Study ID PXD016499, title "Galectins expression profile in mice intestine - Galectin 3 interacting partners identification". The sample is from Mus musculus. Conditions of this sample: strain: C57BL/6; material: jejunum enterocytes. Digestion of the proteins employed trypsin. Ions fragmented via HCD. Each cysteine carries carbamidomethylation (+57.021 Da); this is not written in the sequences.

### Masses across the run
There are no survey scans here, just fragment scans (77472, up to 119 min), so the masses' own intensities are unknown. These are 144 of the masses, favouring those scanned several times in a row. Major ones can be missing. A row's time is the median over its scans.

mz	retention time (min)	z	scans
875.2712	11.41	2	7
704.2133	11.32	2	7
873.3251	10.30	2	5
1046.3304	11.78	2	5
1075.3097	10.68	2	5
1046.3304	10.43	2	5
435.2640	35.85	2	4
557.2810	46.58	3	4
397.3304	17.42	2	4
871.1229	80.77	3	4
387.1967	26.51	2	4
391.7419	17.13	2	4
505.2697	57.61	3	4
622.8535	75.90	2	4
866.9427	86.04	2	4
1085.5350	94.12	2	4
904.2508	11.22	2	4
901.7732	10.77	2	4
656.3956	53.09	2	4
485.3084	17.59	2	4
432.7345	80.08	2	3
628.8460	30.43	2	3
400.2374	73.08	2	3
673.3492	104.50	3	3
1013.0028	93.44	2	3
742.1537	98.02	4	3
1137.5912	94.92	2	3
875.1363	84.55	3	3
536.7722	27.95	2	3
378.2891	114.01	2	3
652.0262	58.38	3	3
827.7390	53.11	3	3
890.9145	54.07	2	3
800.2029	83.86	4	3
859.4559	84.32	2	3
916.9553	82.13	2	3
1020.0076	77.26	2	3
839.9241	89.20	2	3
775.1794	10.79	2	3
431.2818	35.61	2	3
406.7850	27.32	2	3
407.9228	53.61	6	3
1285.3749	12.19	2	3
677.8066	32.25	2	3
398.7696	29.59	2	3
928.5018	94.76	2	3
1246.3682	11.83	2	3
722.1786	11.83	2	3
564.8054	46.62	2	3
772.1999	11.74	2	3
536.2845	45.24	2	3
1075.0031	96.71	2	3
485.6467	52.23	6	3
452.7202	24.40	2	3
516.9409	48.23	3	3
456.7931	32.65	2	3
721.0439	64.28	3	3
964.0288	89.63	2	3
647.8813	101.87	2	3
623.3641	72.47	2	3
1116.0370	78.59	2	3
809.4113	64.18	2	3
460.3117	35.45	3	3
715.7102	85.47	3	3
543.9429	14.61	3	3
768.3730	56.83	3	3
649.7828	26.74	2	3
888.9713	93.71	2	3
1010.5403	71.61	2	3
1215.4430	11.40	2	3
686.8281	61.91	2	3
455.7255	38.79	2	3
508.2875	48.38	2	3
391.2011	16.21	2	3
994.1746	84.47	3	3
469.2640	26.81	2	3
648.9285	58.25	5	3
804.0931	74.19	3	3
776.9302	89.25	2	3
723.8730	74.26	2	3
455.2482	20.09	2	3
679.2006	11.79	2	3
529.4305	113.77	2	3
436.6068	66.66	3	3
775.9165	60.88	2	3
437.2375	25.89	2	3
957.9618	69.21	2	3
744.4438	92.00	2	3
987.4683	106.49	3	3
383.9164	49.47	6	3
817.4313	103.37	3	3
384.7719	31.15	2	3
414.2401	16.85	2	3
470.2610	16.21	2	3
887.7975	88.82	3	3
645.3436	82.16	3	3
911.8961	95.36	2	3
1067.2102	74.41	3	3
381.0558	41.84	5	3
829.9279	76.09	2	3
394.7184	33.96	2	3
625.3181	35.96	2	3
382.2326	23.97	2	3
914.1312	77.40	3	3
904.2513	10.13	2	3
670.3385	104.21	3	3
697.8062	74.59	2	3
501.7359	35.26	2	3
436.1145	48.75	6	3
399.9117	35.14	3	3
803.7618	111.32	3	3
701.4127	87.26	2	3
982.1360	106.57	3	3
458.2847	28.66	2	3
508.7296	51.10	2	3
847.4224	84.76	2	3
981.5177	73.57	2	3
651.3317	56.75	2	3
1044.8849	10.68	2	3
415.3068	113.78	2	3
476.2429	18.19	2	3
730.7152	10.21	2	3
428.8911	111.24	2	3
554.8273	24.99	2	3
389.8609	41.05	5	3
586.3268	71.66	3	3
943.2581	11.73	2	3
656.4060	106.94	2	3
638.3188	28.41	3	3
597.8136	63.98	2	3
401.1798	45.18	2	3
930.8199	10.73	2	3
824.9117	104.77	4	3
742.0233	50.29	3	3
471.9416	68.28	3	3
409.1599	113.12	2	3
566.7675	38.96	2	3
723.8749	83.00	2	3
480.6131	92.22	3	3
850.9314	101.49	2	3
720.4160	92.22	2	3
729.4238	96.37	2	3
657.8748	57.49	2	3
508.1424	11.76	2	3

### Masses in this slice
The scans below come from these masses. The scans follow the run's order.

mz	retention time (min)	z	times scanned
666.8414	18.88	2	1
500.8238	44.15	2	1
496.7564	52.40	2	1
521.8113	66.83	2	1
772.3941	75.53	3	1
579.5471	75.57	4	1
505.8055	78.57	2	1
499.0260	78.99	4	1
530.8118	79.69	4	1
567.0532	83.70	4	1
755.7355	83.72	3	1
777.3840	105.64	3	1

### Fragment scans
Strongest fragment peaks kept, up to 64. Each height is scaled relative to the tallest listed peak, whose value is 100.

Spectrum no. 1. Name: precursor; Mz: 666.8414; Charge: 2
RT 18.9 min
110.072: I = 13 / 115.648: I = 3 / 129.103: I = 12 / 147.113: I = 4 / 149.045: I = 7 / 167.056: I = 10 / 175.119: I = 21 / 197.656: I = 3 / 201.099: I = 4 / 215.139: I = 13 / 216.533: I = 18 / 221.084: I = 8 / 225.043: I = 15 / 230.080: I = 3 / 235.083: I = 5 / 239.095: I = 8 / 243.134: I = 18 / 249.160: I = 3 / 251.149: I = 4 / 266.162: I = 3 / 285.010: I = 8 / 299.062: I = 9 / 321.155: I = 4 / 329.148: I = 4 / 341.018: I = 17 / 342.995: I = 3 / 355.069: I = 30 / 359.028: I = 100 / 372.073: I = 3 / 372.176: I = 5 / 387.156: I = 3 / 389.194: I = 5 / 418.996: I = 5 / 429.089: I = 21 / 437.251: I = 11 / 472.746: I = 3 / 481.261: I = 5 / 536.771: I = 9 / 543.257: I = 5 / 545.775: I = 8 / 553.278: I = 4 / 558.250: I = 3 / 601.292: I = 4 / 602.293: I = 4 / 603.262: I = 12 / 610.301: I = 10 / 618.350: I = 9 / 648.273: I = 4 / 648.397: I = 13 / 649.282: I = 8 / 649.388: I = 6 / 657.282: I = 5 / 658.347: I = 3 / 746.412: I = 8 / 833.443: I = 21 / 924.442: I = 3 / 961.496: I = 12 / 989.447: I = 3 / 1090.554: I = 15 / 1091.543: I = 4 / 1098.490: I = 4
Leading candidate: IEEQSQSEKVR (prob. 0.99)
Fragment matches:
110.072: I = 13 [?] / 115.648: I = 3 [?] / 129.103: I = 12 [?] / 147.113: I = 4 [?] / 149.045: I = 7 [?] / 167.056: I = 10 [?] / 175.119: I = 21 [y1] / 197.656: I = 3 [?] / 201.099: I = 4 [?] / 215.139: I = 13 [a2] / 216.533: I = 18 [?] / 221.084: I = 8 [?] / 225.043: I = 15 [?] / 230.080: I = 3 [?] / 235.083: I = 5 [?] / 239.095: I = 8 [?] / 243.134: I = 18 [b2] / 249.160: I = 3 [?] / 251.149: I = 4 [?] / 266.162: I = 3 [?] / 285.010: I = 8 [?] / 299.062: I = 9 [?] / 321.155: I = 4 [?] / 329.148: I = 4 [?] / 341.018: I = 17 [?] / 342.995: I = 3 [?] / 355.069: I = 30 [?] / 359.028: I = 100 [?] / 372.073: I = 3 [?] / 372.176: I = 5 [b3] / 387.156: I = 3 [?] / 389.194: I = 5 [?] / 418.996: I = 5 [?] / 429.089: I = 21 [?] / 437.251: I = 11 [?] / 472.746: I = 3 [y8-NH3²⁺] / 481.261: I = 5 [y8²⁺] / 536.771: I = 9 [y9-H2O²⁺] / 543.257: I = 5 [?] / 545.775: I = 8 [y9²⁺] / 553.278: I = 4 [?] / 558.250: I = 3 [?] / 601.292: I = 4 [y10-H2O²⁺] / 602.293: I = 4 [?] / 603.262: I = 12 [?] / 610.301: I = 10 [y10²⁺] / 618.350: I = 9 [y5] / 648.273: I = 4 [?] / 648.397: I = 13 [?] / 649.282: I = 8 [?] / 649.388: I = 6 [?] / 657.282: I = 5 [?] / 658.347: I = 3 [?] / 746.412: I = 8 [y6] / 833.443: I = 21 [y7] / 924.442: I = 3 [?] / 961.496: I = 12 [y8] / 989.447: I = 3 [?] / 1090.554: I = 15 [y9] / 1091.543: I = 4 [?] / 1098.490: I = 4 [?]

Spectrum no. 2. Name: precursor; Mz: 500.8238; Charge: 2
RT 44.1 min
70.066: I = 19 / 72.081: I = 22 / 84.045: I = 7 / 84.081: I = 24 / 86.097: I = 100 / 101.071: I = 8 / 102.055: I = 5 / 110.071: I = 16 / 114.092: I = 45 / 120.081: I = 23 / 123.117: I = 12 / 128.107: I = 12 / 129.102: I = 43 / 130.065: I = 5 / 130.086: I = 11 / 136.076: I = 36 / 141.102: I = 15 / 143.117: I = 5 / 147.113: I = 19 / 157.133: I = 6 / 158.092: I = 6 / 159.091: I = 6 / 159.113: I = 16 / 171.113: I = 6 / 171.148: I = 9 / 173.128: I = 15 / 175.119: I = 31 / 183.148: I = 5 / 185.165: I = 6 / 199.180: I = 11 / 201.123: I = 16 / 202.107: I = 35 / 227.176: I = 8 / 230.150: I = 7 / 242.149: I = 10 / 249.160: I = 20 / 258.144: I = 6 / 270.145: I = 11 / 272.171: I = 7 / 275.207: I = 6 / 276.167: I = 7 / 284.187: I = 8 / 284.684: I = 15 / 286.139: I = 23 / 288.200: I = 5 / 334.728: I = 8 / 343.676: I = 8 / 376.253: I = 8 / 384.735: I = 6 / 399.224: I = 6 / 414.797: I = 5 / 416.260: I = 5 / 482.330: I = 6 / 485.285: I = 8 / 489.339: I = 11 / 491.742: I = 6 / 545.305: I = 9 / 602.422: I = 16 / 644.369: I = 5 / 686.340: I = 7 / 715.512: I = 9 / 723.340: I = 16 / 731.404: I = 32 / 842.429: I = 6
Leading candidate: GDLLILTKK (prob. 0.99)
Fragment matches:
70.066: I = 19 [?] / 72.081: I = 22 [?] / 84.045: I = 7 [?] / 84.081: I = 24 [imm(K-NH3)] / 86.097: I = 100 [imm(L/I)] / 101.071: I = 8 [?] / 102.055: I = 5 [?] / 110.071: I = 16 [?] / 114.092: I = 45 [?] / 120.081: I = 23 [?] / 123.117: I = 12 [?] / 128.107: I = 12 [?] / 129.102: I = 43 [y1-H2O] / 130.065: I = 5 [?] / 130.086: I = 11 [y1-NH3] / 136.076: I = 36 [?] / 141.102: I = 15 [?] / 143.117: I = 5 [?] / 147.113: I = 19 [y1] / 157.133: I = 6 [?] / 158.092: I = 6 [?] / 159.091: I = 6 [?] / 159.113: I = 16 [?] / 171.113: I = 6 [?] / 171.148: I = 9 [?] / 173.128: I = 15 [?] / 175.119: I = 31 [?] / 183.148: I = 5 [?] / 185.165: I = 6 [?] / 199.180: I = 11 [?] / 201.123: I = 16 [?] / 202.107: I = 35 [?] / 227.176: I = 8 [?] / 230.150: I = 7 [?] / 242.149: I = 10 [?] / 249.160: I = 20 [?] / 258.144: I = 6 [a3] / 270.145: I = 11 [?] / 272.171: I = 7 [?] / 275.207: I = 6 [y2] / 276.167: I = 7 [?] / 284.187: I = 8 [?] / 284.684: I = 15 [?] / 286.139: I = 23 [b3] / 288.200: I = 5 [?] / 334.728: I = 8 [?] / 343.676: I = 8 [?] / 376.253: I = 8 [y3] / 384.735: I = 6 [?] / 399.224: I = 6 [b4] / 414.797: I = 5 [y7²⁺] / 416.260: I = 5 [?] / 482.330: I = 6 [?] / 485.285: I = 8 [?] / 489.339: I = 11 [y4] / 491.742: I = 6 [?] / 545.305: I = 9 [?] / 602.422: I = 16 [y5] / 644.369: I = 5 [?] / 686.340: I = 7 [?] / 715.512: I = 9 [y6] / 723.340: I = 16 [?] / 731.404: I = 32 [?] / 842.429: I = 6 [?]

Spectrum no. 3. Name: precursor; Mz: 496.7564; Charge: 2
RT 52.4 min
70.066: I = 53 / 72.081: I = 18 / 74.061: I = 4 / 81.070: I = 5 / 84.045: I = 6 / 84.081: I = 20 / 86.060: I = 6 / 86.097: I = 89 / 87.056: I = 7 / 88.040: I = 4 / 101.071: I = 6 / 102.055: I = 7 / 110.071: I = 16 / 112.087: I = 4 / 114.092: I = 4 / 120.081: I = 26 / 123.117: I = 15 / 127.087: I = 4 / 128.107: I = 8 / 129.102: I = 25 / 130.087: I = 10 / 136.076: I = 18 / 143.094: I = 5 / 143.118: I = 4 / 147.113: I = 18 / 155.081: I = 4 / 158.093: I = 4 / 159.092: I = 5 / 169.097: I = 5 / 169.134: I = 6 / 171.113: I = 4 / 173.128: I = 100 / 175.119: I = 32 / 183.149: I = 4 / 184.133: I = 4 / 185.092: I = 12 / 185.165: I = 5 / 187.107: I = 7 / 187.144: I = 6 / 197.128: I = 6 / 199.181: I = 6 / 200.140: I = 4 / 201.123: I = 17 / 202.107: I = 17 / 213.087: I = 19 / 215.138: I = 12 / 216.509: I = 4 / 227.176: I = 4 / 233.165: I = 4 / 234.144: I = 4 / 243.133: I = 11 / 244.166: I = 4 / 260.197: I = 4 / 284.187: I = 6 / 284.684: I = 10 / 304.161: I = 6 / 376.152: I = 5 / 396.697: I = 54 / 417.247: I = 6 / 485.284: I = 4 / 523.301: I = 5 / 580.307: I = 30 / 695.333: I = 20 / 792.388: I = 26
Leading candidate: SLPDYLER (prob. 0.99)
Fragment matches:
70.066: I = 53 [imm(P)] / 72.081: I = 18 [?] / 74.061: I = 4 [?] / 81.070: I = 5 [?] / 84.045: I = 6 [imm(E-H2O)] / 84.081: I = 20 [?] / 86.060: I = 6 [?] / 86.097: I = 89 [imm(L/I)] / 87.056: I = 7 [?] / 88.040: I = 4 [imm(D)] / 101.071: I = 6 [?] / 102.055: I = 7 [imm(E)] / 110.071: I = 16 [?] / 112.087: I = 4 [imm(R-NH3)] / 114.092: I = 4 [?] / 120.081: I = 26 [?] / 123.117: I = 15 [?] / 127.087: I = 4 [?] / 128.107: I = 8 [?] / 129.102: I = 25 [?] / 130.087: I = 10 [?] / 136.076: I = 18 [imm(Y)] / 143.094: I = 5 [?] / 143.118: I = 4 [?] / 147.113: I = 18 [?] / 155.081: I = 4 [?] / 158.093: I = 4 [y1-NH3] / 159.092: I = 5 [?] / 169.097: I = 5 [?] / 169.134: I = 6 [?] / 171.113: I = 4 [?] / 173.128: I = 100 [a2] / 175.119: I = 32 [y1] / 183.149: I = 4 [?] / 184.133: I = 4 [?] / 185.092: I = 12 [internal PD-CO] / 185.165: I = 5 [?] / 187.107: I = 7 [?] / 187.144: I = 6 [?] / 197.128: I = 6 [?] / 199.181: I = 6 [?] / 200.140: I = 4 [?] / 201.123: I = 17 [b2] / 202.107: I = 17 [?] / 213.087: I = 19 [internal PD] / 215.138: I = 12 [internal LE-CO] / 216.509: I = 4 [?] / 227.176: I = 4 [?] / 233.165: I = 4 [?] / 234.144: I = 4 [?] / 243.133: I = 11 [internal LE] / 244.166: I = 4 [?] / 260.197: I = 4 [?] / 284.187: I = 6 [?] / 284.684: I = 10 [?] / 304.161: I = 6 [y2] / 376.152: I = 5 [internal PDY] / 396.697: I = 54 [y6²⁺] / 417.247: I = 6 [y3] / 485.284: I = 4 [?] / 523.301: I = 5 [?] / 580.307: I = 30 [y4] / 695.333: I = 20 [y5] / 792.388: I = 26 [y6]

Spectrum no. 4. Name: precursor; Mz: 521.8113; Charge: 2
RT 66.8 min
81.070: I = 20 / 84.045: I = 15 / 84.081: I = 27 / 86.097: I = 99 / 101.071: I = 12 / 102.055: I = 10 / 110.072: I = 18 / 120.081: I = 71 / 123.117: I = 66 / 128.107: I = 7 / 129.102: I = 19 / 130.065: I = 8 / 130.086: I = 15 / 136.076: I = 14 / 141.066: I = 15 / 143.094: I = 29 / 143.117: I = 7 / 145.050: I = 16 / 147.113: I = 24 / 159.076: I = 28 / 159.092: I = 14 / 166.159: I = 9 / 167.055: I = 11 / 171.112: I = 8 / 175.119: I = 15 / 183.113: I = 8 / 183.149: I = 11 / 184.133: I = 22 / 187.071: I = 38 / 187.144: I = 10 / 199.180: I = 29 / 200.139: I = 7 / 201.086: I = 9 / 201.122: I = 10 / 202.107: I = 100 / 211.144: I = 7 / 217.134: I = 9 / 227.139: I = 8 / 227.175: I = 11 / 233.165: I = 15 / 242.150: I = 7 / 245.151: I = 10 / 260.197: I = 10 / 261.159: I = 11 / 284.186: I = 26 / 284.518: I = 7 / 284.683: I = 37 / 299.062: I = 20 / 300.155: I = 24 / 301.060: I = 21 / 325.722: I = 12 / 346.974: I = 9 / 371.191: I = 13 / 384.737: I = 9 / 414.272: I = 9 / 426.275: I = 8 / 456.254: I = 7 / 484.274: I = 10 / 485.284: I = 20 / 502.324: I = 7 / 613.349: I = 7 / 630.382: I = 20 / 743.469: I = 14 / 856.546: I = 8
Leading candidate: GELIQELIK (prob. 0.99)
Fragment matches:
81.070: I = 20 [?] / 84.045: I = 15 [imm(E-H2O)] / 84.081: I = 27 [imm(K-NH3)] / 86.097: I = 99 [imm(L/I)] / 101.071: I = 12 [imm(Q)] / 102.055: I = 10 [imm(E)] / 110.072: I = 18 [?] / 120.081: I = 71 [?] / 123.117: I = 66 [?] / 128.107: I = 7 [?] / 129.102: I = 19 [y1-H2O] / 130.065: I = 8 [?] / 130.086: I = 15 [y1-NH3] / 136.076: I = 14 [?] / 141.066: I = 15 [?] / 143.094: I = 29 [?] / 143.117: I = 7 [?] / 145.050: I = 16 [?] / 147.113: I = 24 [y1] / 159.076: I = 28 [a2] / 159.092: I = 14 [?] / 166.159: I = 9 [?] / 167.055: I = 11 [?] / 171.112: I = 8 [?] / 175.119: I = 15 [?] / 183.113: I = 8 [?] / 183.149: I = 11 [?] / 184.133: I = 22 [?] / 187.071: I = 38 [b2] / 187.144: I = 10 [?] / 199.180: I = 29 [?] / 200.139: I = 7 [?] / 201.086: I = 9 [?] / 201.122: I = 10 [?] / 202.107: I = 100 [?] / 211.144: I = 7 [?] / 217.134: I = 9 [?] / 227.139: I = 8 [?] / 227.175: I = 11 [?] / 233.165: I = 15 [?] / 242.150: I = 7 [?] / 245.151: I = 10 [?] / 260.197: I = 10 [y2] / 261.159: I = 11 [?] / 284.186: I = 26 [?] / 284.518: I = 7 [?] / 284.683: I = 37 [?] / 299.062: I = 20 [?] / 300.155: I = 24 [b3] / 301.060: I = 21 [?] / 325.722: I = 12 [?] / 346.974: I = 9 [?] / 371.191: I = 13 [internal IQE] / 384.737: I = 9 [?] / 414.272: I = 9 [?] / 426.275: I = 8 [?] / 456.254: I = 7 [?] / 484.274: I = 10 [internal ELIQ] / 485.284: I = 20 [?] / 502.324: I = 7 [y4] / 613.349: I = 7 [y5-NH3] / 630.382: I = 20 [y5] / 743.469: I = 14 [y6] / 856.546: I = 8 [y7]

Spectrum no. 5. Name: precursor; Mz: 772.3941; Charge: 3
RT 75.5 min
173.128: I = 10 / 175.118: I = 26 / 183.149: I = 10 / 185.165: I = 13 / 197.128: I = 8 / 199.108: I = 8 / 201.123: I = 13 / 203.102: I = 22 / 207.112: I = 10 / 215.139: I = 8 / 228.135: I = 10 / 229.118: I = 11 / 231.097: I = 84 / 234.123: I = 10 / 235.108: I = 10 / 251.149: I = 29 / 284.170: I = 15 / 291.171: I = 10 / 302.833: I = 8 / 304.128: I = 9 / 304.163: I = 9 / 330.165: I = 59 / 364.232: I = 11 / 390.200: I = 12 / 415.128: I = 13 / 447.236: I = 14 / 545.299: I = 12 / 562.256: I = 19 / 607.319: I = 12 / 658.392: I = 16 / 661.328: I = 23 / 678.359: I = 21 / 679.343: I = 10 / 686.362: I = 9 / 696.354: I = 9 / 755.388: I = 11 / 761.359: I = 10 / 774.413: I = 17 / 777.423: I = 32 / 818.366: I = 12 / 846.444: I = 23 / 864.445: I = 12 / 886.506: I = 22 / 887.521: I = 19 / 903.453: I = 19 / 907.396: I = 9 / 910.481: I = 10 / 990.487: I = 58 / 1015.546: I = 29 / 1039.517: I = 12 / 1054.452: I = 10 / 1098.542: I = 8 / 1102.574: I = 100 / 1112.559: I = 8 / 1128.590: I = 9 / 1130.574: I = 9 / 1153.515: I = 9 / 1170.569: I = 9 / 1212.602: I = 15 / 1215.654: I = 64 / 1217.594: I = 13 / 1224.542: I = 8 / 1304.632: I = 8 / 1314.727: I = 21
Leading candidate: LHLNEAVSFSNLSELVDYHK (prob. 0.99)
Fragment matches:
173.128: I = 10 [?] / 175.118: I = 26 [?] / 183.149: I = 10 [?] / 185.165: I = 13 [?] / 197.128: I = 8 [?] / 199.108: I = 8 [?] / 201.123: I = 13 [?] / 203.102: I = 22 [?] / 207.112: I = 10 [?] / 215.139: I = 8 [?] / 228.135: I = 10 [?] / 229.118: I = 11 [?] / 231.097: I = 84 [?] / 234.123: I = 10 [?] / 235.108: I = 10 [?] / 251.149: I = 29 [b2] / 284.170: I = 15 [y2] / 291.171: I = 10 [?] / 302.833: I = 8 [?] / 304.128: I = 9 [?] / 304.163: I = 9 [b5²⁺] / 330.165: I = 59 [?] / 364.232: I = 11 [b3] / 390.200: I = 12 [?] / 415.128: I = 13 [?] / 447.236: I = 14 [y3] / 545.299: I = 12 [?] / 562.256: I = 19 [y4] / 607.319: I = 12 [b5] / 658.392: I = 16 [?] / 661.328: I = 23 [y5] / 678.359: I = 21 [b6] / 679.343: I = 10 [?] / 686.362: I = 9 [?] / 696.354: I = 9 [?] / 755.388: I = 11 [?] / 761.359: I = 10 [y13-NH3²⁺] / 774.413: I = 17 [y6] / 777.423: I = 32 [b7] / 818.366: I = 12 [?] / 846.444: I = 23 [b8-H2O] / 864.445: I = 12 [b8] / 886.506: I = 22 [?] / 887.521: I = 19 [?] / 903.453: I = 19 [y7] / 907.396: I = 9 [?] / 910.481: I = 10 [?] / 990.487: I = 58 [y8] / 1015.546: I = 29 [?] / 1039.517: I = 12 [?] / 1054.452: I = 10 [?] / 1098.542: I = 8 [b10] / 1102.574: I = 100 [?] / 1112.559: I = 8 [?] / 1128.590: I = 9 [?] / 1130.574: I = 9 [?] / 1153.515: I = 9 [?] / 1170.569: I = 9 [?] / 1212.602: I = 15 [b11] / 1215.654: I = 64 [?] / 1217.594: I = 13 [y10] / 1224.542: I = 8 [?] / 1304.632: I = 8 [y11] / 1314.727: I = 21 [?]
Probably mixed in: TEVLSEDLLQIER, 2+, precursor 772.91. Ions: y1 = 175.118, b2 = 231.097, b3 = 330.165, y4 = 545.299, y9 = 1102.574, y10 = 1215.654, y11 = 1314.727

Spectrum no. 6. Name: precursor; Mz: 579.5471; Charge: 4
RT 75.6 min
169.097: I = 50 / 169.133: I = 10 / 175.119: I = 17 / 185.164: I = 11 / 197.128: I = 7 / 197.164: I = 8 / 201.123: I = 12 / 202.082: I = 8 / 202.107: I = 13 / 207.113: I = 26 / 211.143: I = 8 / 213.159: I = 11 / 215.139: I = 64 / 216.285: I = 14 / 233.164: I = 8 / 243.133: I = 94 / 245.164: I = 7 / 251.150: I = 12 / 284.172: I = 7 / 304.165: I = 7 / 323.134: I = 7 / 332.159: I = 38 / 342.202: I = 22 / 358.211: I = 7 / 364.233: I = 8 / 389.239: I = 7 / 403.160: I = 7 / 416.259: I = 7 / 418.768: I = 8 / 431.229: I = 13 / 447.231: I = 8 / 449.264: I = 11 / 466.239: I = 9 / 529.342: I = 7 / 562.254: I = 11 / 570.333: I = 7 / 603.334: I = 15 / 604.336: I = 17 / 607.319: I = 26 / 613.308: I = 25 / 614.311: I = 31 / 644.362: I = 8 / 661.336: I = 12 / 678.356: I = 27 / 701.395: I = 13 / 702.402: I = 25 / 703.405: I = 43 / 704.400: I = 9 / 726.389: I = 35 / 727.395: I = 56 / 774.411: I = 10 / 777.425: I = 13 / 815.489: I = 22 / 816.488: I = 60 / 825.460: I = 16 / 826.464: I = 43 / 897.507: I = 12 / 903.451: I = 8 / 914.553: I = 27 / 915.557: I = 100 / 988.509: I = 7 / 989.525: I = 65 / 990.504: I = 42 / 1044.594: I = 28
The same neutral mass as scan 5, in a different charge state and at about the same time. Recurring here: that scan's b7, y2, y3, y4, y5, y6, y7 and y8.
Leading candidate: LHLNEAVSFSNLSELVDYHK (prob. 0.99)
Fragment matches:
169.097: I = 50 [?] / 169.133: I = 10 [?] / 175.119: I = 17 [?] / 185.164: I = 11 [?] / 197.128: I = 7 [?] / 197.164: I = 8 [?] / 201.123: I = 12 [?] / 202.082: I = 8 [?] / 202.107: I = 13 [?] / 207.113: I = 26 [?] / 211.143: I = 8 [?] / 213.159: I = 11 [?] / 215.139: I = 64 [?] / 216.285: I = 14 [?] / 233.164: I = 8 [?] / 243.133: I = 94 [?] / 245.164: I = 7 [?] / 251.150: I = 12 [b2] / 284.172: I = 7 [y2] / 304.165: I = 7 [b5²⁺] / 323.134: I = 7 [?] / 332.159: I = 38 [?] / 342.202: I = 22 [?] / 358.211: I = 7 [?] / 364.233: I = 8 [b3] / 389.239: I = 7 [?] / 403.160: I = 7 [?] / 416.259: I = 7 [?] / 418.768: I = 8 [?] / 431.229: I = 13 [?] / 447.231: I = 8 [y3] / 449.264: I = 11 [?] / 466.239: I = 9 [?] / 529.342: I = 7 [?] / 562.254: I = 11 [y4] / 570.333: I = 7 [?] / 603.334: I = 15 [?] / 604.336: I = 17 [?] / 607.319: I = 26 [b5] / 613.308: I = 25 [y16³⁺] / 614.311: I = 31 [?] / 644.362: I = 8 [?] / 661.336: I = 12 [y5] / 678.356: I = 27 [b6] / 701.395: I = 13 [?] / 702.402: I = 25 [?] / 703.405: I = 43 [?] / 704.400: I = 9 [?] / 726.389: I = 35 [?] / 727.395: I = 56 [?] / 774.411: I = 10 [y6] / 777.425: I = 13 [b7] / 815.489: I = 22 [?] / 816.488: I = 60 [?] / 825.460: I = 16 [?] / 826.464: I = 43 [?] / 897.507: I = 12 [?] / 903.451: I = 8 [y7] / 914.553: I = 27 [?] / 915.557: I = 100 [?] / 988.509: I = 7 [?] / 989.525: I = 65 [?] / 990.504: I = 42 [y8] / 1044.594: I = 28 [?]

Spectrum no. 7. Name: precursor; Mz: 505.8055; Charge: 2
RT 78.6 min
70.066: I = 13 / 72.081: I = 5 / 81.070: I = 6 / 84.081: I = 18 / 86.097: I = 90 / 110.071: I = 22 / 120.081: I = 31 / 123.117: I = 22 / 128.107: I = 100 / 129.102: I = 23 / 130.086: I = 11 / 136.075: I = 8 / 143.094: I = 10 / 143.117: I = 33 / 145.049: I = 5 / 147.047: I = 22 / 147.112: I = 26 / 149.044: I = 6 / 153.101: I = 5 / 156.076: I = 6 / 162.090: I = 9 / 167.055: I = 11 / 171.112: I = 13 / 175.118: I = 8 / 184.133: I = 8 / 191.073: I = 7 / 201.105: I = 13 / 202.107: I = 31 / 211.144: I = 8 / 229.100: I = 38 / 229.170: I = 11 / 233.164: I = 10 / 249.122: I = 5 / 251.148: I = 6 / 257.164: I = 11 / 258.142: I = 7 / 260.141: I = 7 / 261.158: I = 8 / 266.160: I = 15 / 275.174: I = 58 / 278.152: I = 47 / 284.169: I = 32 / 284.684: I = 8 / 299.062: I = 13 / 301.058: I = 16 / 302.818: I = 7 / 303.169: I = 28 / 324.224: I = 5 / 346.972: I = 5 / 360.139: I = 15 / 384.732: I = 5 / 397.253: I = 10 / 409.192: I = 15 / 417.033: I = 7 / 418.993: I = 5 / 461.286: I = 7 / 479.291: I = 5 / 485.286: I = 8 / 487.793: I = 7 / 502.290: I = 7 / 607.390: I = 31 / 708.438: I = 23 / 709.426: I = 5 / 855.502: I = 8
Leading candidate: [+42.0106]-IFTPLLHK (prob. 0.80)
Fragment matches:
70.066: I = 13 [imm(P)] / 72.081: I = 5 [?] / 81.070: I = 6 [?] / 84.081: I = 18 [imm(K-NH3)] / 86.097: I = 90 [imm(L/I)] / 110.071: I = 22 [imm(H)] / 120.081: I = 31 [imm(F)] / 123.117: I = 22 [?] / 128.107: I = 100 [a1] / 129.102: I = 23 [y1-H2O] / 130.086: I = 11 [y1-NH3] / 136.075: I = 8 [?] / 143.094: I = 10 [?] / 143.117: I = 33 [?] / 145.049: I = 5 [?] / 147.047: I = 22 [?] / 147.112: I = 26 [y1] / 149.044: I = 6 [?] / 153.101: I = 5 [?] / 156.076: I = 6 [?] / 162.090: I = 9 [?] / 167.055: I = 11 [?] / 171.112: I = 13 [?] / 175.118: I = 8 [?] / 184.133: I = 8 [?] / 191.073: I = 7 [?] / 201.105: I = 13 [?] / 202.107: I = 31 [?] / 211.144: I = 8 [internal PL] / 229.100: I = 38 [?] / 229.170: I = 11 [?] / 233.164: I = 10 [?] / 249.122: I = 5 [internal FT] / 251.148: I = 6 [internal LH] / 257.164: I = 11 [?] / 258.142: I = 7 [?] / 260.141: I = 7 [?] / 261.158: I = 8 [?] / 266.160: I = 15 [y2-H2O] / 275.174: I = 58 [a2] / 278.152: I = 47 [?] / 284.169: I = 32 [y2] / 284.684: I = 8 [?] / 299.062: I = 13 [?] / 301.058: I = 16 [?] / 302.818: I = 7 [?] / 303.169: I = 28 [b2] / 324.224: I = 5 [?] / 346.972: I = 5 [?] / 360.139: I = 15 [?] / 384.732: I = 5 [?] / 397.253: I = 10 [y3] / 409.192: I = 15 [?] / 417.033: I = 7 [?] / 418.993: I = 5 [?] / 461.286: I = 7 [internal PLLH] / 479.291: I = 5 [?] / 485.286: I = 8 [?] / 487.793: I = 7 [?] / 502.290: I = 7 [?] / 607.390: I = 31 [y5] / 708.438: I = 23 [y6] / 709.426: I = 5 [b6-H2O] / 855.502: I = 8 [y7]

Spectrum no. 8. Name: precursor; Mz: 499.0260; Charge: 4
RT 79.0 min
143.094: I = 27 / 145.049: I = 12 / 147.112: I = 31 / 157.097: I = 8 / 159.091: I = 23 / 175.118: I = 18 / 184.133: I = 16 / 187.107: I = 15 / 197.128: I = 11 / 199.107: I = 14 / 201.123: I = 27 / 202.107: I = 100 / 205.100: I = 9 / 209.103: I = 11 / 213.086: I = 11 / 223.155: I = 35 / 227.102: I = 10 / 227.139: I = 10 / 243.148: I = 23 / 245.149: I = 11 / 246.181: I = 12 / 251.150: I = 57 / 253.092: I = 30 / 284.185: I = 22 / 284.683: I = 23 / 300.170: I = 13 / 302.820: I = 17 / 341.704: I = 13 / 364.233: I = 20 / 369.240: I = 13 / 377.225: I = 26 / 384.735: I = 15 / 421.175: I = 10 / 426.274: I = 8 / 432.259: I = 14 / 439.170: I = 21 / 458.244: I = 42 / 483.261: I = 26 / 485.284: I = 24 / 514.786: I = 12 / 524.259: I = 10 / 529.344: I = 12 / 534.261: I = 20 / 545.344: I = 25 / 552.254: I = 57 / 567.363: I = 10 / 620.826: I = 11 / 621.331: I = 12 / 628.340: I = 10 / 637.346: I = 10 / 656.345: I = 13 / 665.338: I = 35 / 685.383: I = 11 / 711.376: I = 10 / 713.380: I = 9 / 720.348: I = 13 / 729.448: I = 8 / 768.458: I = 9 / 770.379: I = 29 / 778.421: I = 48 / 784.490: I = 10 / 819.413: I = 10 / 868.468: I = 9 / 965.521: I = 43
Leading candidate: HDWLILHIPDAHLWVK (prob. 0.99)
Fragment matches:
143.094: I = 27 [?] / 145.049: I = 12 [?] / 147.112: I = 31 [y1] / 157.097: I = 8 [?] / 159.091: I = 23 [imm(W)] / 175.118: I = 18 [?] / 184.133: I = 16 [?] / 187.107: I = 15 [?] / 197.128: I = 11 [?] / 199.107: I = 14 [?] / 201.123: I = 27 [?] / 202.107: I = 100 [?] / 205.100: I = 9 [?] / 209.103: I = 11 [?] / 213.086: I = 11 [?] / 223.155: I = 35 [?] / 227.102: I = 10 [?] / 227.139: I = 10 [?] / 243.148: I = 23 [?] / 245.149: I = 11 [?] / 246.181: I = 12 [y2] / 251.150: I = 57 [?] / 253.092: I = 30 [b2] / 284.185: I = 22 [?] / 284.683: I = 23 [?] / 300.170: I = 13 [?] / 302.820: I = 17 [?] / 341.704: I = 13 [y5²⁺] / 364.233: I = 20 [internal ILH] / 369.240: I = 13 [?] / 377.225: I = 26 [y6²⁺] / 384.735: I = 15 [?] / 421.175: I = 10 [?] / 426.274: I = 8 [?] / 432.259: I = 14 [y3] / 439.170: I = 21 [b3] / 458.244: I = 42 [b7²⁺] / 483.261: I = 26 [y8²⁺] / 485.284: I = 24 [?] / 514.786: I = 12 [b8²⁺] / 524.259: I = 10 [a4] / 529.344: I = 12 [?] / 534.261: I = 20 [?] / 545.344: I = 25 [y4] / 552.254: I = 57 [b4] / 567.363: I = 10 [?] / 620.826: I = 11 [b10²⁺] / 621.331: I = 12 [b10²⁺ 13C] / 628.340: I = 10 [?] / 637.346: I = 10 [a5] / 656.345: I = 13 [b11²⁺] / 665.338: I = 35 [b5] / 685.383: I = 11 [?] / 711.376: I = 10 [?] / 713.380: I = 9 [?] / 720.348: I = 13 [internal PDAHLW] / 729.448: I = 8 [?] / 768.458: I = 9 [?] / 770.379: I = 29 [?] / 778.421: I = 48 [b6] / 784.490: I = 10 [?] / 819.413: I = 10 [?] / 868.468: I = 9 [y7] / 965.521: I = 43 [y8]

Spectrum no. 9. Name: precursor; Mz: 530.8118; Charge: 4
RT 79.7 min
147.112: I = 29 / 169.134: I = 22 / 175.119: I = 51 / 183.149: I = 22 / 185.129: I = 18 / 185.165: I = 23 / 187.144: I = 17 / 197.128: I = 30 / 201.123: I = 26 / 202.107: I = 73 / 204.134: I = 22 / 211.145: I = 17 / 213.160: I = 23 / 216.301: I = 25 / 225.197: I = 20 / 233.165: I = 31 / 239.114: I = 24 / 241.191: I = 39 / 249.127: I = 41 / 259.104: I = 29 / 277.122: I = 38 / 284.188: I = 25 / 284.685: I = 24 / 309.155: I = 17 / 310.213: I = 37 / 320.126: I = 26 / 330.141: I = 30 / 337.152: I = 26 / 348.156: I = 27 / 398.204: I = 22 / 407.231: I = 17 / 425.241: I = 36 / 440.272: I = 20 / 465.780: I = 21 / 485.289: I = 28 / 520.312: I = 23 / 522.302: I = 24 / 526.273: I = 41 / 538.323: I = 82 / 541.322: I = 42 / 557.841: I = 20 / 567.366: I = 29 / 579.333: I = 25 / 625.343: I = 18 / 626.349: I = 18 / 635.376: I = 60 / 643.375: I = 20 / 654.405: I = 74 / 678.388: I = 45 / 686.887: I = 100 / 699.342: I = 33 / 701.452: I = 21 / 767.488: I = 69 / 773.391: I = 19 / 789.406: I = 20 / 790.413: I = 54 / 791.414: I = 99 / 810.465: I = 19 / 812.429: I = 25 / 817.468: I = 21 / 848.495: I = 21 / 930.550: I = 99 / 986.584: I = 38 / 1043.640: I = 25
Leading candidate: LPVIDPISGNALYILTHKR (prob. 0.98)
Fragment matches:
147.112: I = 29 [?] / 169.134: I = 22 [?] / 175.119: I = 51 [y1] / 183.149: I = 22 [a2] / 185.129: I = 18 [?] / 185.165: I = 23 [?] / 187.144: I = 17 [?] / 197.128: I = 30 [?] / 201.123: I = 26 [?] / 202.107: I = 73 [?] / 204.134: I = 22 [?] / 211.145: I = 17 [b2] / 213.160: I = 23 [?] / 216.301: I = 25 [?] / 225.197: I = 20 [?] / 233.165: I = 31 [?] / 239.114: I = 24 [?] / 241.191: I = 39 [?] / 249.127: I = 41 [?] / 259.104: I = 29 [internal SGN] / 277.122: I = 38 [?] / 284.188: I = 25 [?] / 284.685: I = 24 [?] / 309.155: I = 17 [?] / 310.213: I = 37 [b3] / 320.126: I = 26 [?] / 330.141: I = 30 [internal SGNA] / 337.152: I = 26 [?] / 348.156: I = 27 [?] / 398.204: I = 22 [?] / 407.231: I = 17 [?] / 425.241: I = 36 [internal PVID] / 440.272: I = 20 [y3] / 465.780: I = 21 [y7²⁺] / 485.289: I = 28 [?] / 520.312: I = 23 [b5-H2O] / 522.302: I = 24 [?] / 526.273: I = 41 [?] / 538.323: I = 82 [b5] / 541.322: I = 42 [y4] / 557.841: I = 20 [y9²⁺] / 567.366: I = 29 [?] / 579.333: I = 25 [?] / 625.343: I = 18 [?] / 626.349: I = 18 [?] / 635.376: I = 60 [b6] / 643.375: I = 20 [y11²⁺] / 654.405: I = 74 [y5] / 678.388: I = 45 [?] / 686.887: I = 100 [y12²⁺] / 699.342: I = 33 [?] / 701.452: I = 21 [?] / 767.488: I = 69 [y6] / 773.391: I = 19 [?] / 789.406: I = 20 [?] / 790.413: I = 54 [?] / 791.414: I = 99 [?] / 810.465: I = 19 [?] / 812.429: I = 25 [?] / 817.468: I = 21 [?] / 848.495: I = 21 [?] / 930.550: I = 99 [y7] / 986.584: I = 38 [?] / 1043.640: I = 25 [y8]

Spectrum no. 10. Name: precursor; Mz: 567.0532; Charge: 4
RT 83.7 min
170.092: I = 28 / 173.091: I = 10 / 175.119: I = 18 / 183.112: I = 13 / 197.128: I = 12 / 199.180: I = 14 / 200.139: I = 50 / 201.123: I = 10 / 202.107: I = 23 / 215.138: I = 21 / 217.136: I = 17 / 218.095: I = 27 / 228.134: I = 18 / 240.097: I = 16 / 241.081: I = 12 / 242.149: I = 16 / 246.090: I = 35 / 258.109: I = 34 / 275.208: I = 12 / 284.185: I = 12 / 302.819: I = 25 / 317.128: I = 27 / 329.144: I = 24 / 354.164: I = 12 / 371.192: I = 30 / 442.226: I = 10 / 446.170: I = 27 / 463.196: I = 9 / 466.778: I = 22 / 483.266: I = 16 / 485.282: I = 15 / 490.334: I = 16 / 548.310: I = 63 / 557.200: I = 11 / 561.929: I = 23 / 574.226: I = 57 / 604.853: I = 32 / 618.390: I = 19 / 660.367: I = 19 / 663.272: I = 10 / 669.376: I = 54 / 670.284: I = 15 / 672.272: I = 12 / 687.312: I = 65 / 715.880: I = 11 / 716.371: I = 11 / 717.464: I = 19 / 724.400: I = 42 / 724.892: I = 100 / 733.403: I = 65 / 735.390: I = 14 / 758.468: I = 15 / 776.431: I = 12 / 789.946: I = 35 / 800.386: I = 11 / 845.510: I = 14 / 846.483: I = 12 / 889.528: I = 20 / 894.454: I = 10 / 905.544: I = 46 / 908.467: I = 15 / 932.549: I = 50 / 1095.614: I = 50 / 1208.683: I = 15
Leading candidate: NMAEQIIQEIYSQVQSKKK (prob. 0.99)
Fragment matches:
170.092: I = 28 [?] / 173.091: I = 10 [?] / 175.119: I = 18 [?] / 183.112: I = 13 [?] / 197.128: I = 12 [?] / 199.180: I = 14 [?] / 200.139: I = 50 [internal QV-CO] / 201.123: I = 10 [?] / 202.107: I = 23 [?] / 215.138: I = 21 [?] / 217.136: I = 17 [?] / 218.095: I = 27 [a2] / 228.134: I = 18 [internal QV] / 240.097: I = 16 [internal EQ-H2O] / 241.081: I = 12 [?] / 242.149: I = 16 [internal QI] / 246.090: I = 35 [b2] / 258.109: I = 34 [internal EQ] / 275.208: I = 12 [y2] / 284.185: I = 12 [?] / 302.819: I = 25 [?] / 317.128: I = 27 [b3] / 329.144: I = 24 [internal AEQ] / 354.164: I = 12 [?] / 371.192: I = 30 [internal EQI] / 442.226: I = 10 [internal AEQI] / 446.170: I = 27 [b4] / 463.196: I = 9 [?] / 466.778: I = 22 [y8²⁺] / 483.266: I = 16 [?] / 485.282: I = 15 [?] / 490.334: I = 16 [y4] / 548.310: I = 63 [y9²⁺] / 557.200: I = 11 [b5-NH3] / 561.929: I = 23 [?] / 574.226: I = 57 [b5] / 604.853: I = 32 [y10²⁺] / 618.390: I = 19 [y5] / 660.367: I = 19 [y11-H2O²⁺] / 663.272: I = 10 [?] / 669.376: I = 54 [y11²⁺] / 670.284: I = 15 [b6-NH3] / 672.272: I = 12 [?] / 687.312: I = 65 [b6] / 715.880: I = 11 [?] / 716.371: I = 11 [?] / 717.464: I = 19 [y6] / 724.400: I = 42 [y12-H2O²⁺] / 724.892: I = 100 [y12-NH3²⁺] / 733.403: I = 65 [y12²⁺] / 735.390: I = 14 [?] / 758.468: I = 15 [?] / 776.431: I = 12 [?] / 789.946: I = 35 [y13²⁺] / 800.386: I = 11 [b7] / 845.510: I = 14 [y7] / 846.483: I = 12 [y14²⁺] / 889.528: I = 20 [?] / 894.454: I = 10 [?] / 905.544: I = 46 [?] / 908.467: I = 15 [?] / 932.549: I = 50 [y8] / 1095.614: I = 50 [y9] / 1208.683: I = 15 [?]

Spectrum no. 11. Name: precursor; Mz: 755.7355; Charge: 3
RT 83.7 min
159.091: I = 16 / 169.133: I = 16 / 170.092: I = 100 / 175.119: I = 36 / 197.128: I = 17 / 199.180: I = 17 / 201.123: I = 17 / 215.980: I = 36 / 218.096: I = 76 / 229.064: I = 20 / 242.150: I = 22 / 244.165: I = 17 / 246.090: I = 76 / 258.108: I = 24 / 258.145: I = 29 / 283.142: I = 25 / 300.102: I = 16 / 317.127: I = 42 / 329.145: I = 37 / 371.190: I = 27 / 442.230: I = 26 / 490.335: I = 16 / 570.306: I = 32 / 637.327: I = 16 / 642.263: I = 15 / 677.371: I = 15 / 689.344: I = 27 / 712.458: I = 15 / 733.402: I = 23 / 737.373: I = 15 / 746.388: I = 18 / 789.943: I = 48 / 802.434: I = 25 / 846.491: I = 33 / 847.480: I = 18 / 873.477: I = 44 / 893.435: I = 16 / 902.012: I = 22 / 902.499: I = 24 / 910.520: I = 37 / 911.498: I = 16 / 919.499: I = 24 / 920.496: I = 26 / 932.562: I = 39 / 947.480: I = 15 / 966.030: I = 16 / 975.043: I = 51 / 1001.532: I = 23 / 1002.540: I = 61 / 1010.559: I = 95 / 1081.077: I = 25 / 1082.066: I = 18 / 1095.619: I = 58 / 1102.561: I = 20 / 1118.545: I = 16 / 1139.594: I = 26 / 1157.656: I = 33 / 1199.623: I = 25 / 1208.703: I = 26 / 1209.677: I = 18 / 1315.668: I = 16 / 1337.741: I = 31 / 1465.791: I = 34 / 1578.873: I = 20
Same neutral mass as scan 10, at another charge and at about the same time. Shared peaks include scan 10's b2, b3, y4, y8, y9, y12²⁺, y13²⁺ and y14²⁺.
Leading candidate: NMAEQIIQEIYSQVQSKKK (prob. 0.99)
Fragment matches:
159.091: I = 16 [?] / 169.133: I = 16 [?] / 170.092: I = 100 [?] / 175.119: I = 36 [?] / 197.128: I = 17 [?] / 199.180: I = 17 [?] / 201.123: I = 17 [?] / 215.980: I = 36 [?] / 218.096: I = 76 [a2] / 229.064: I = 20 [b2-NH3] / 242.150: I = 22 [internal QI] / 244.165: I = 17 [?] / 246.090: I = 76 [b2] / 258.108: I = 24 [internal EQ] / 258.145: I = 29 [?] / 283.142: I = 25 [?] / 300.102: I = 16 [b3-NH3] / 317.127: I = 42 [b3] / 329.145: I = 37 [internal AEQ] / 371.190: I = 27 [internal EQI] / 442.230: I = 26 [internal AEQI] / 490.335: I = 16 [y4] / 570.306: I = 32 [?] / 637.327: I = 16 [?] / 642.263: I = 15 [?] / 677.371: I = 15 [?] / 689.344: I = 27 [?] / 712.458: I = 15 [?] / 733.402: I = 23 [y12²⁺] / 737.373: I = 15 [?] / 746.388: I = 18 [?] / 789.943: I = 48 [y13²⁺] / 802.434: I = 25 [?] / 846.491: I = 33 [y14²⁺] / 847.480: I = 18 [?] / 873.477: I = 44 [?] / 893.435: I = 16 [?] / 902.012: I = 22 [y15-NH3²⁺] / 902.499: I = 24 [?] / 910.520: I = 37 [y15²⁺] / 911.498: I = 16 [?] / 919.499: I = 24 [?] / 920.496: I = 26 [?] / 932.562: I = 39 [y8] / 947.480: I = 15 [?] / 966.030: I = 16 [y16-H2O²⁺] / 975.043: I = 51 [y16²⁺] / 1001.532: I = 23 [y17-H2O²⁺] / 1002.540: I = 61 [?] / 1010.559: I = 95 [y17²⁺] / 1081.077: I = 25 [?] / 1082.066: I = 18 [?] / 1095.619: I = 58 [y9] / 1102.561: I = 20 [?] / 1118.545: I = 16 [?] / 1139.594: I = 26 [?] / 1157.656: I = 33 [?] / 1199.623: I = 25 [?] / 1208.703: I = 26 [y10] / 1209.677: I = 18 [?] / 1315.668: I = 16 [?] / 1337.741: I = 31 [y11] / 1465.791: I = 34 [y12] / 1578.873: I = 20 [y13]

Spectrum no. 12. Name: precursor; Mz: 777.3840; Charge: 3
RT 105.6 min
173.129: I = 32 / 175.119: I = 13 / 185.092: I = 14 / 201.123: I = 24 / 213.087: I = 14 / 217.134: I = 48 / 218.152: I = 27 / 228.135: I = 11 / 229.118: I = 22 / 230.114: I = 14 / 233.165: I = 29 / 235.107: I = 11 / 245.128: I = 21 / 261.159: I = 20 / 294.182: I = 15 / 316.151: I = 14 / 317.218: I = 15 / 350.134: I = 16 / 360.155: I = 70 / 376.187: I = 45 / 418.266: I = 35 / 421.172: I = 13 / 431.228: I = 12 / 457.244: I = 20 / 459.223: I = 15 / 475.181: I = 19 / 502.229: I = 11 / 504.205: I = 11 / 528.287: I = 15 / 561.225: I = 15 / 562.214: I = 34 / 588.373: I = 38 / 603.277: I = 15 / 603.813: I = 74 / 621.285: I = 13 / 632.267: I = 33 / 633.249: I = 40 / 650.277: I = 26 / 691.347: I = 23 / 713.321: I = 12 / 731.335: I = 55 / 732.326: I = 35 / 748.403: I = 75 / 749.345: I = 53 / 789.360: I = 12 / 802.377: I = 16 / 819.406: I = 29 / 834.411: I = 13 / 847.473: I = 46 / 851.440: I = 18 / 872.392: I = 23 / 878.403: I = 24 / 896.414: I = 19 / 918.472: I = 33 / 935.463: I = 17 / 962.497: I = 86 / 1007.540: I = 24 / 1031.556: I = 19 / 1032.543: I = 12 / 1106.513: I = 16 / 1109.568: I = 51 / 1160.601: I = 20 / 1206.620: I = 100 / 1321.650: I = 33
Leading candidate: QTSFDAVFLDPFDVCGLTVAK (prob. 0.99)
Fragment matches:
173.129: I = 32 [?] / 175.119: I = 13 [?] / 185.092: I = 14 [?] / 201.123: I = 24 [y2-NH3] / 213.087: I = 14 [b2-NH3] / 217.134: I = 48 [internal PF-CO] / 218.152: I = 27 [y2] / 228.135: I = 11 [?] / 229.118: I = 22 [internal LD] / 230.114: I = 14 [b2] / 233.165: I = 29 [internal FL-CO] / 235.107: I = 11 [internal SF] / 245.128: I = 21 [internal PF] / 261.159: I = 20 [internal FL] / 294.182: I = 15 [?] / 316.151: I = 14 [?] / 317.218: I = 15 [y3] / 350.134: I = 16 [internal SFD] / 360.155: I = 70 [internal DPF] / 376.187: I = 45 [internal FLD] / 418.266: I = 35 [y4] / 421.172: I = 13 [internal SFDA] / 431.228: I = 12 [?] / 457.244: I = 20 [?] / 459.223: I = 15 [internal PFDV] / 475.181: I = 19 [internal DPFD] / 502.229: I = 11 [?] / 504.205: I = 11 [?] / 528.287: I = 15 [?] / 561.225: I = 15 [b5-H2O] / 562.214: I = 34 [b5-NH3] / 588.373: I = 38 [y6] / 603.277: I = 15 [?] / 603.813: I = 74 [y11²⁺] / 621.285: I = 13 [?] / 632.267: I = 33 [b6-H2O] / 633.249: I = 40 [b6-NH3] / 650.277: I = 26 [b6] / 691.347: I = 23 [?] / 713.321: I = 12 [?] / 731.335: I = 55 [b7-H2O] / 732.326: I = 35 [b7-NH3] / 748.403: I = 75 [y7] / 749.345: I = 53 [b7] / 789.360: I = 12 [?] / 802.377: I = 16 [?] / 819.406: I = 29 [?] / 834.411: I = 13 [?] / 847.473: I = 46 [y8] / 851.440: I = 18 [?] / 872.392: I = 23 [?] / 878.403: I = 24 [b8-H2O] / 896.414: I = 19 [b8] / 918.472: I = 33 [?] / 935.463: I = 17 [?] / 962.497: I = 86 [y9] / 1007.540: I = 24 [?] / 1031.556: I = 19 [?] / 1032.543: I = 12 [?] / 1106.513: I = 16 [b10-H2O] / 1109.568: I = 51 [y10] / 1160.601: I = 20 [?] / 1206.620: I = 100 [y11] / 1321.650: I = 33 [y12]

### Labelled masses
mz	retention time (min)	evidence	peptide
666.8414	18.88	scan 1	IEEQSQSEKVR
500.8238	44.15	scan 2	GDLLILTKK
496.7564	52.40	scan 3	SLPDYLER
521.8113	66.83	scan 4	GELIQELIK
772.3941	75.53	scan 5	LHLNEAVSFSNLSELVDYHK
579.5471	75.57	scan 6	LHLNEAVSFSNLSELVDYHK
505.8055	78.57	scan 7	[+42.0106]-IFTPLLHK (uncertain)
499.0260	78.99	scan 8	HDWLILHIPDAHLWVK
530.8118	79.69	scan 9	LPVIDPISGNALYILTHKR
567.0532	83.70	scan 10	NMAEQIIQEIYSQVQSKKK
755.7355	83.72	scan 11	NMAEQIIQEIYSQVQSKKK
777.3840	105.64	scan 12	QTSFDAVFLDPFDVCGLTVAK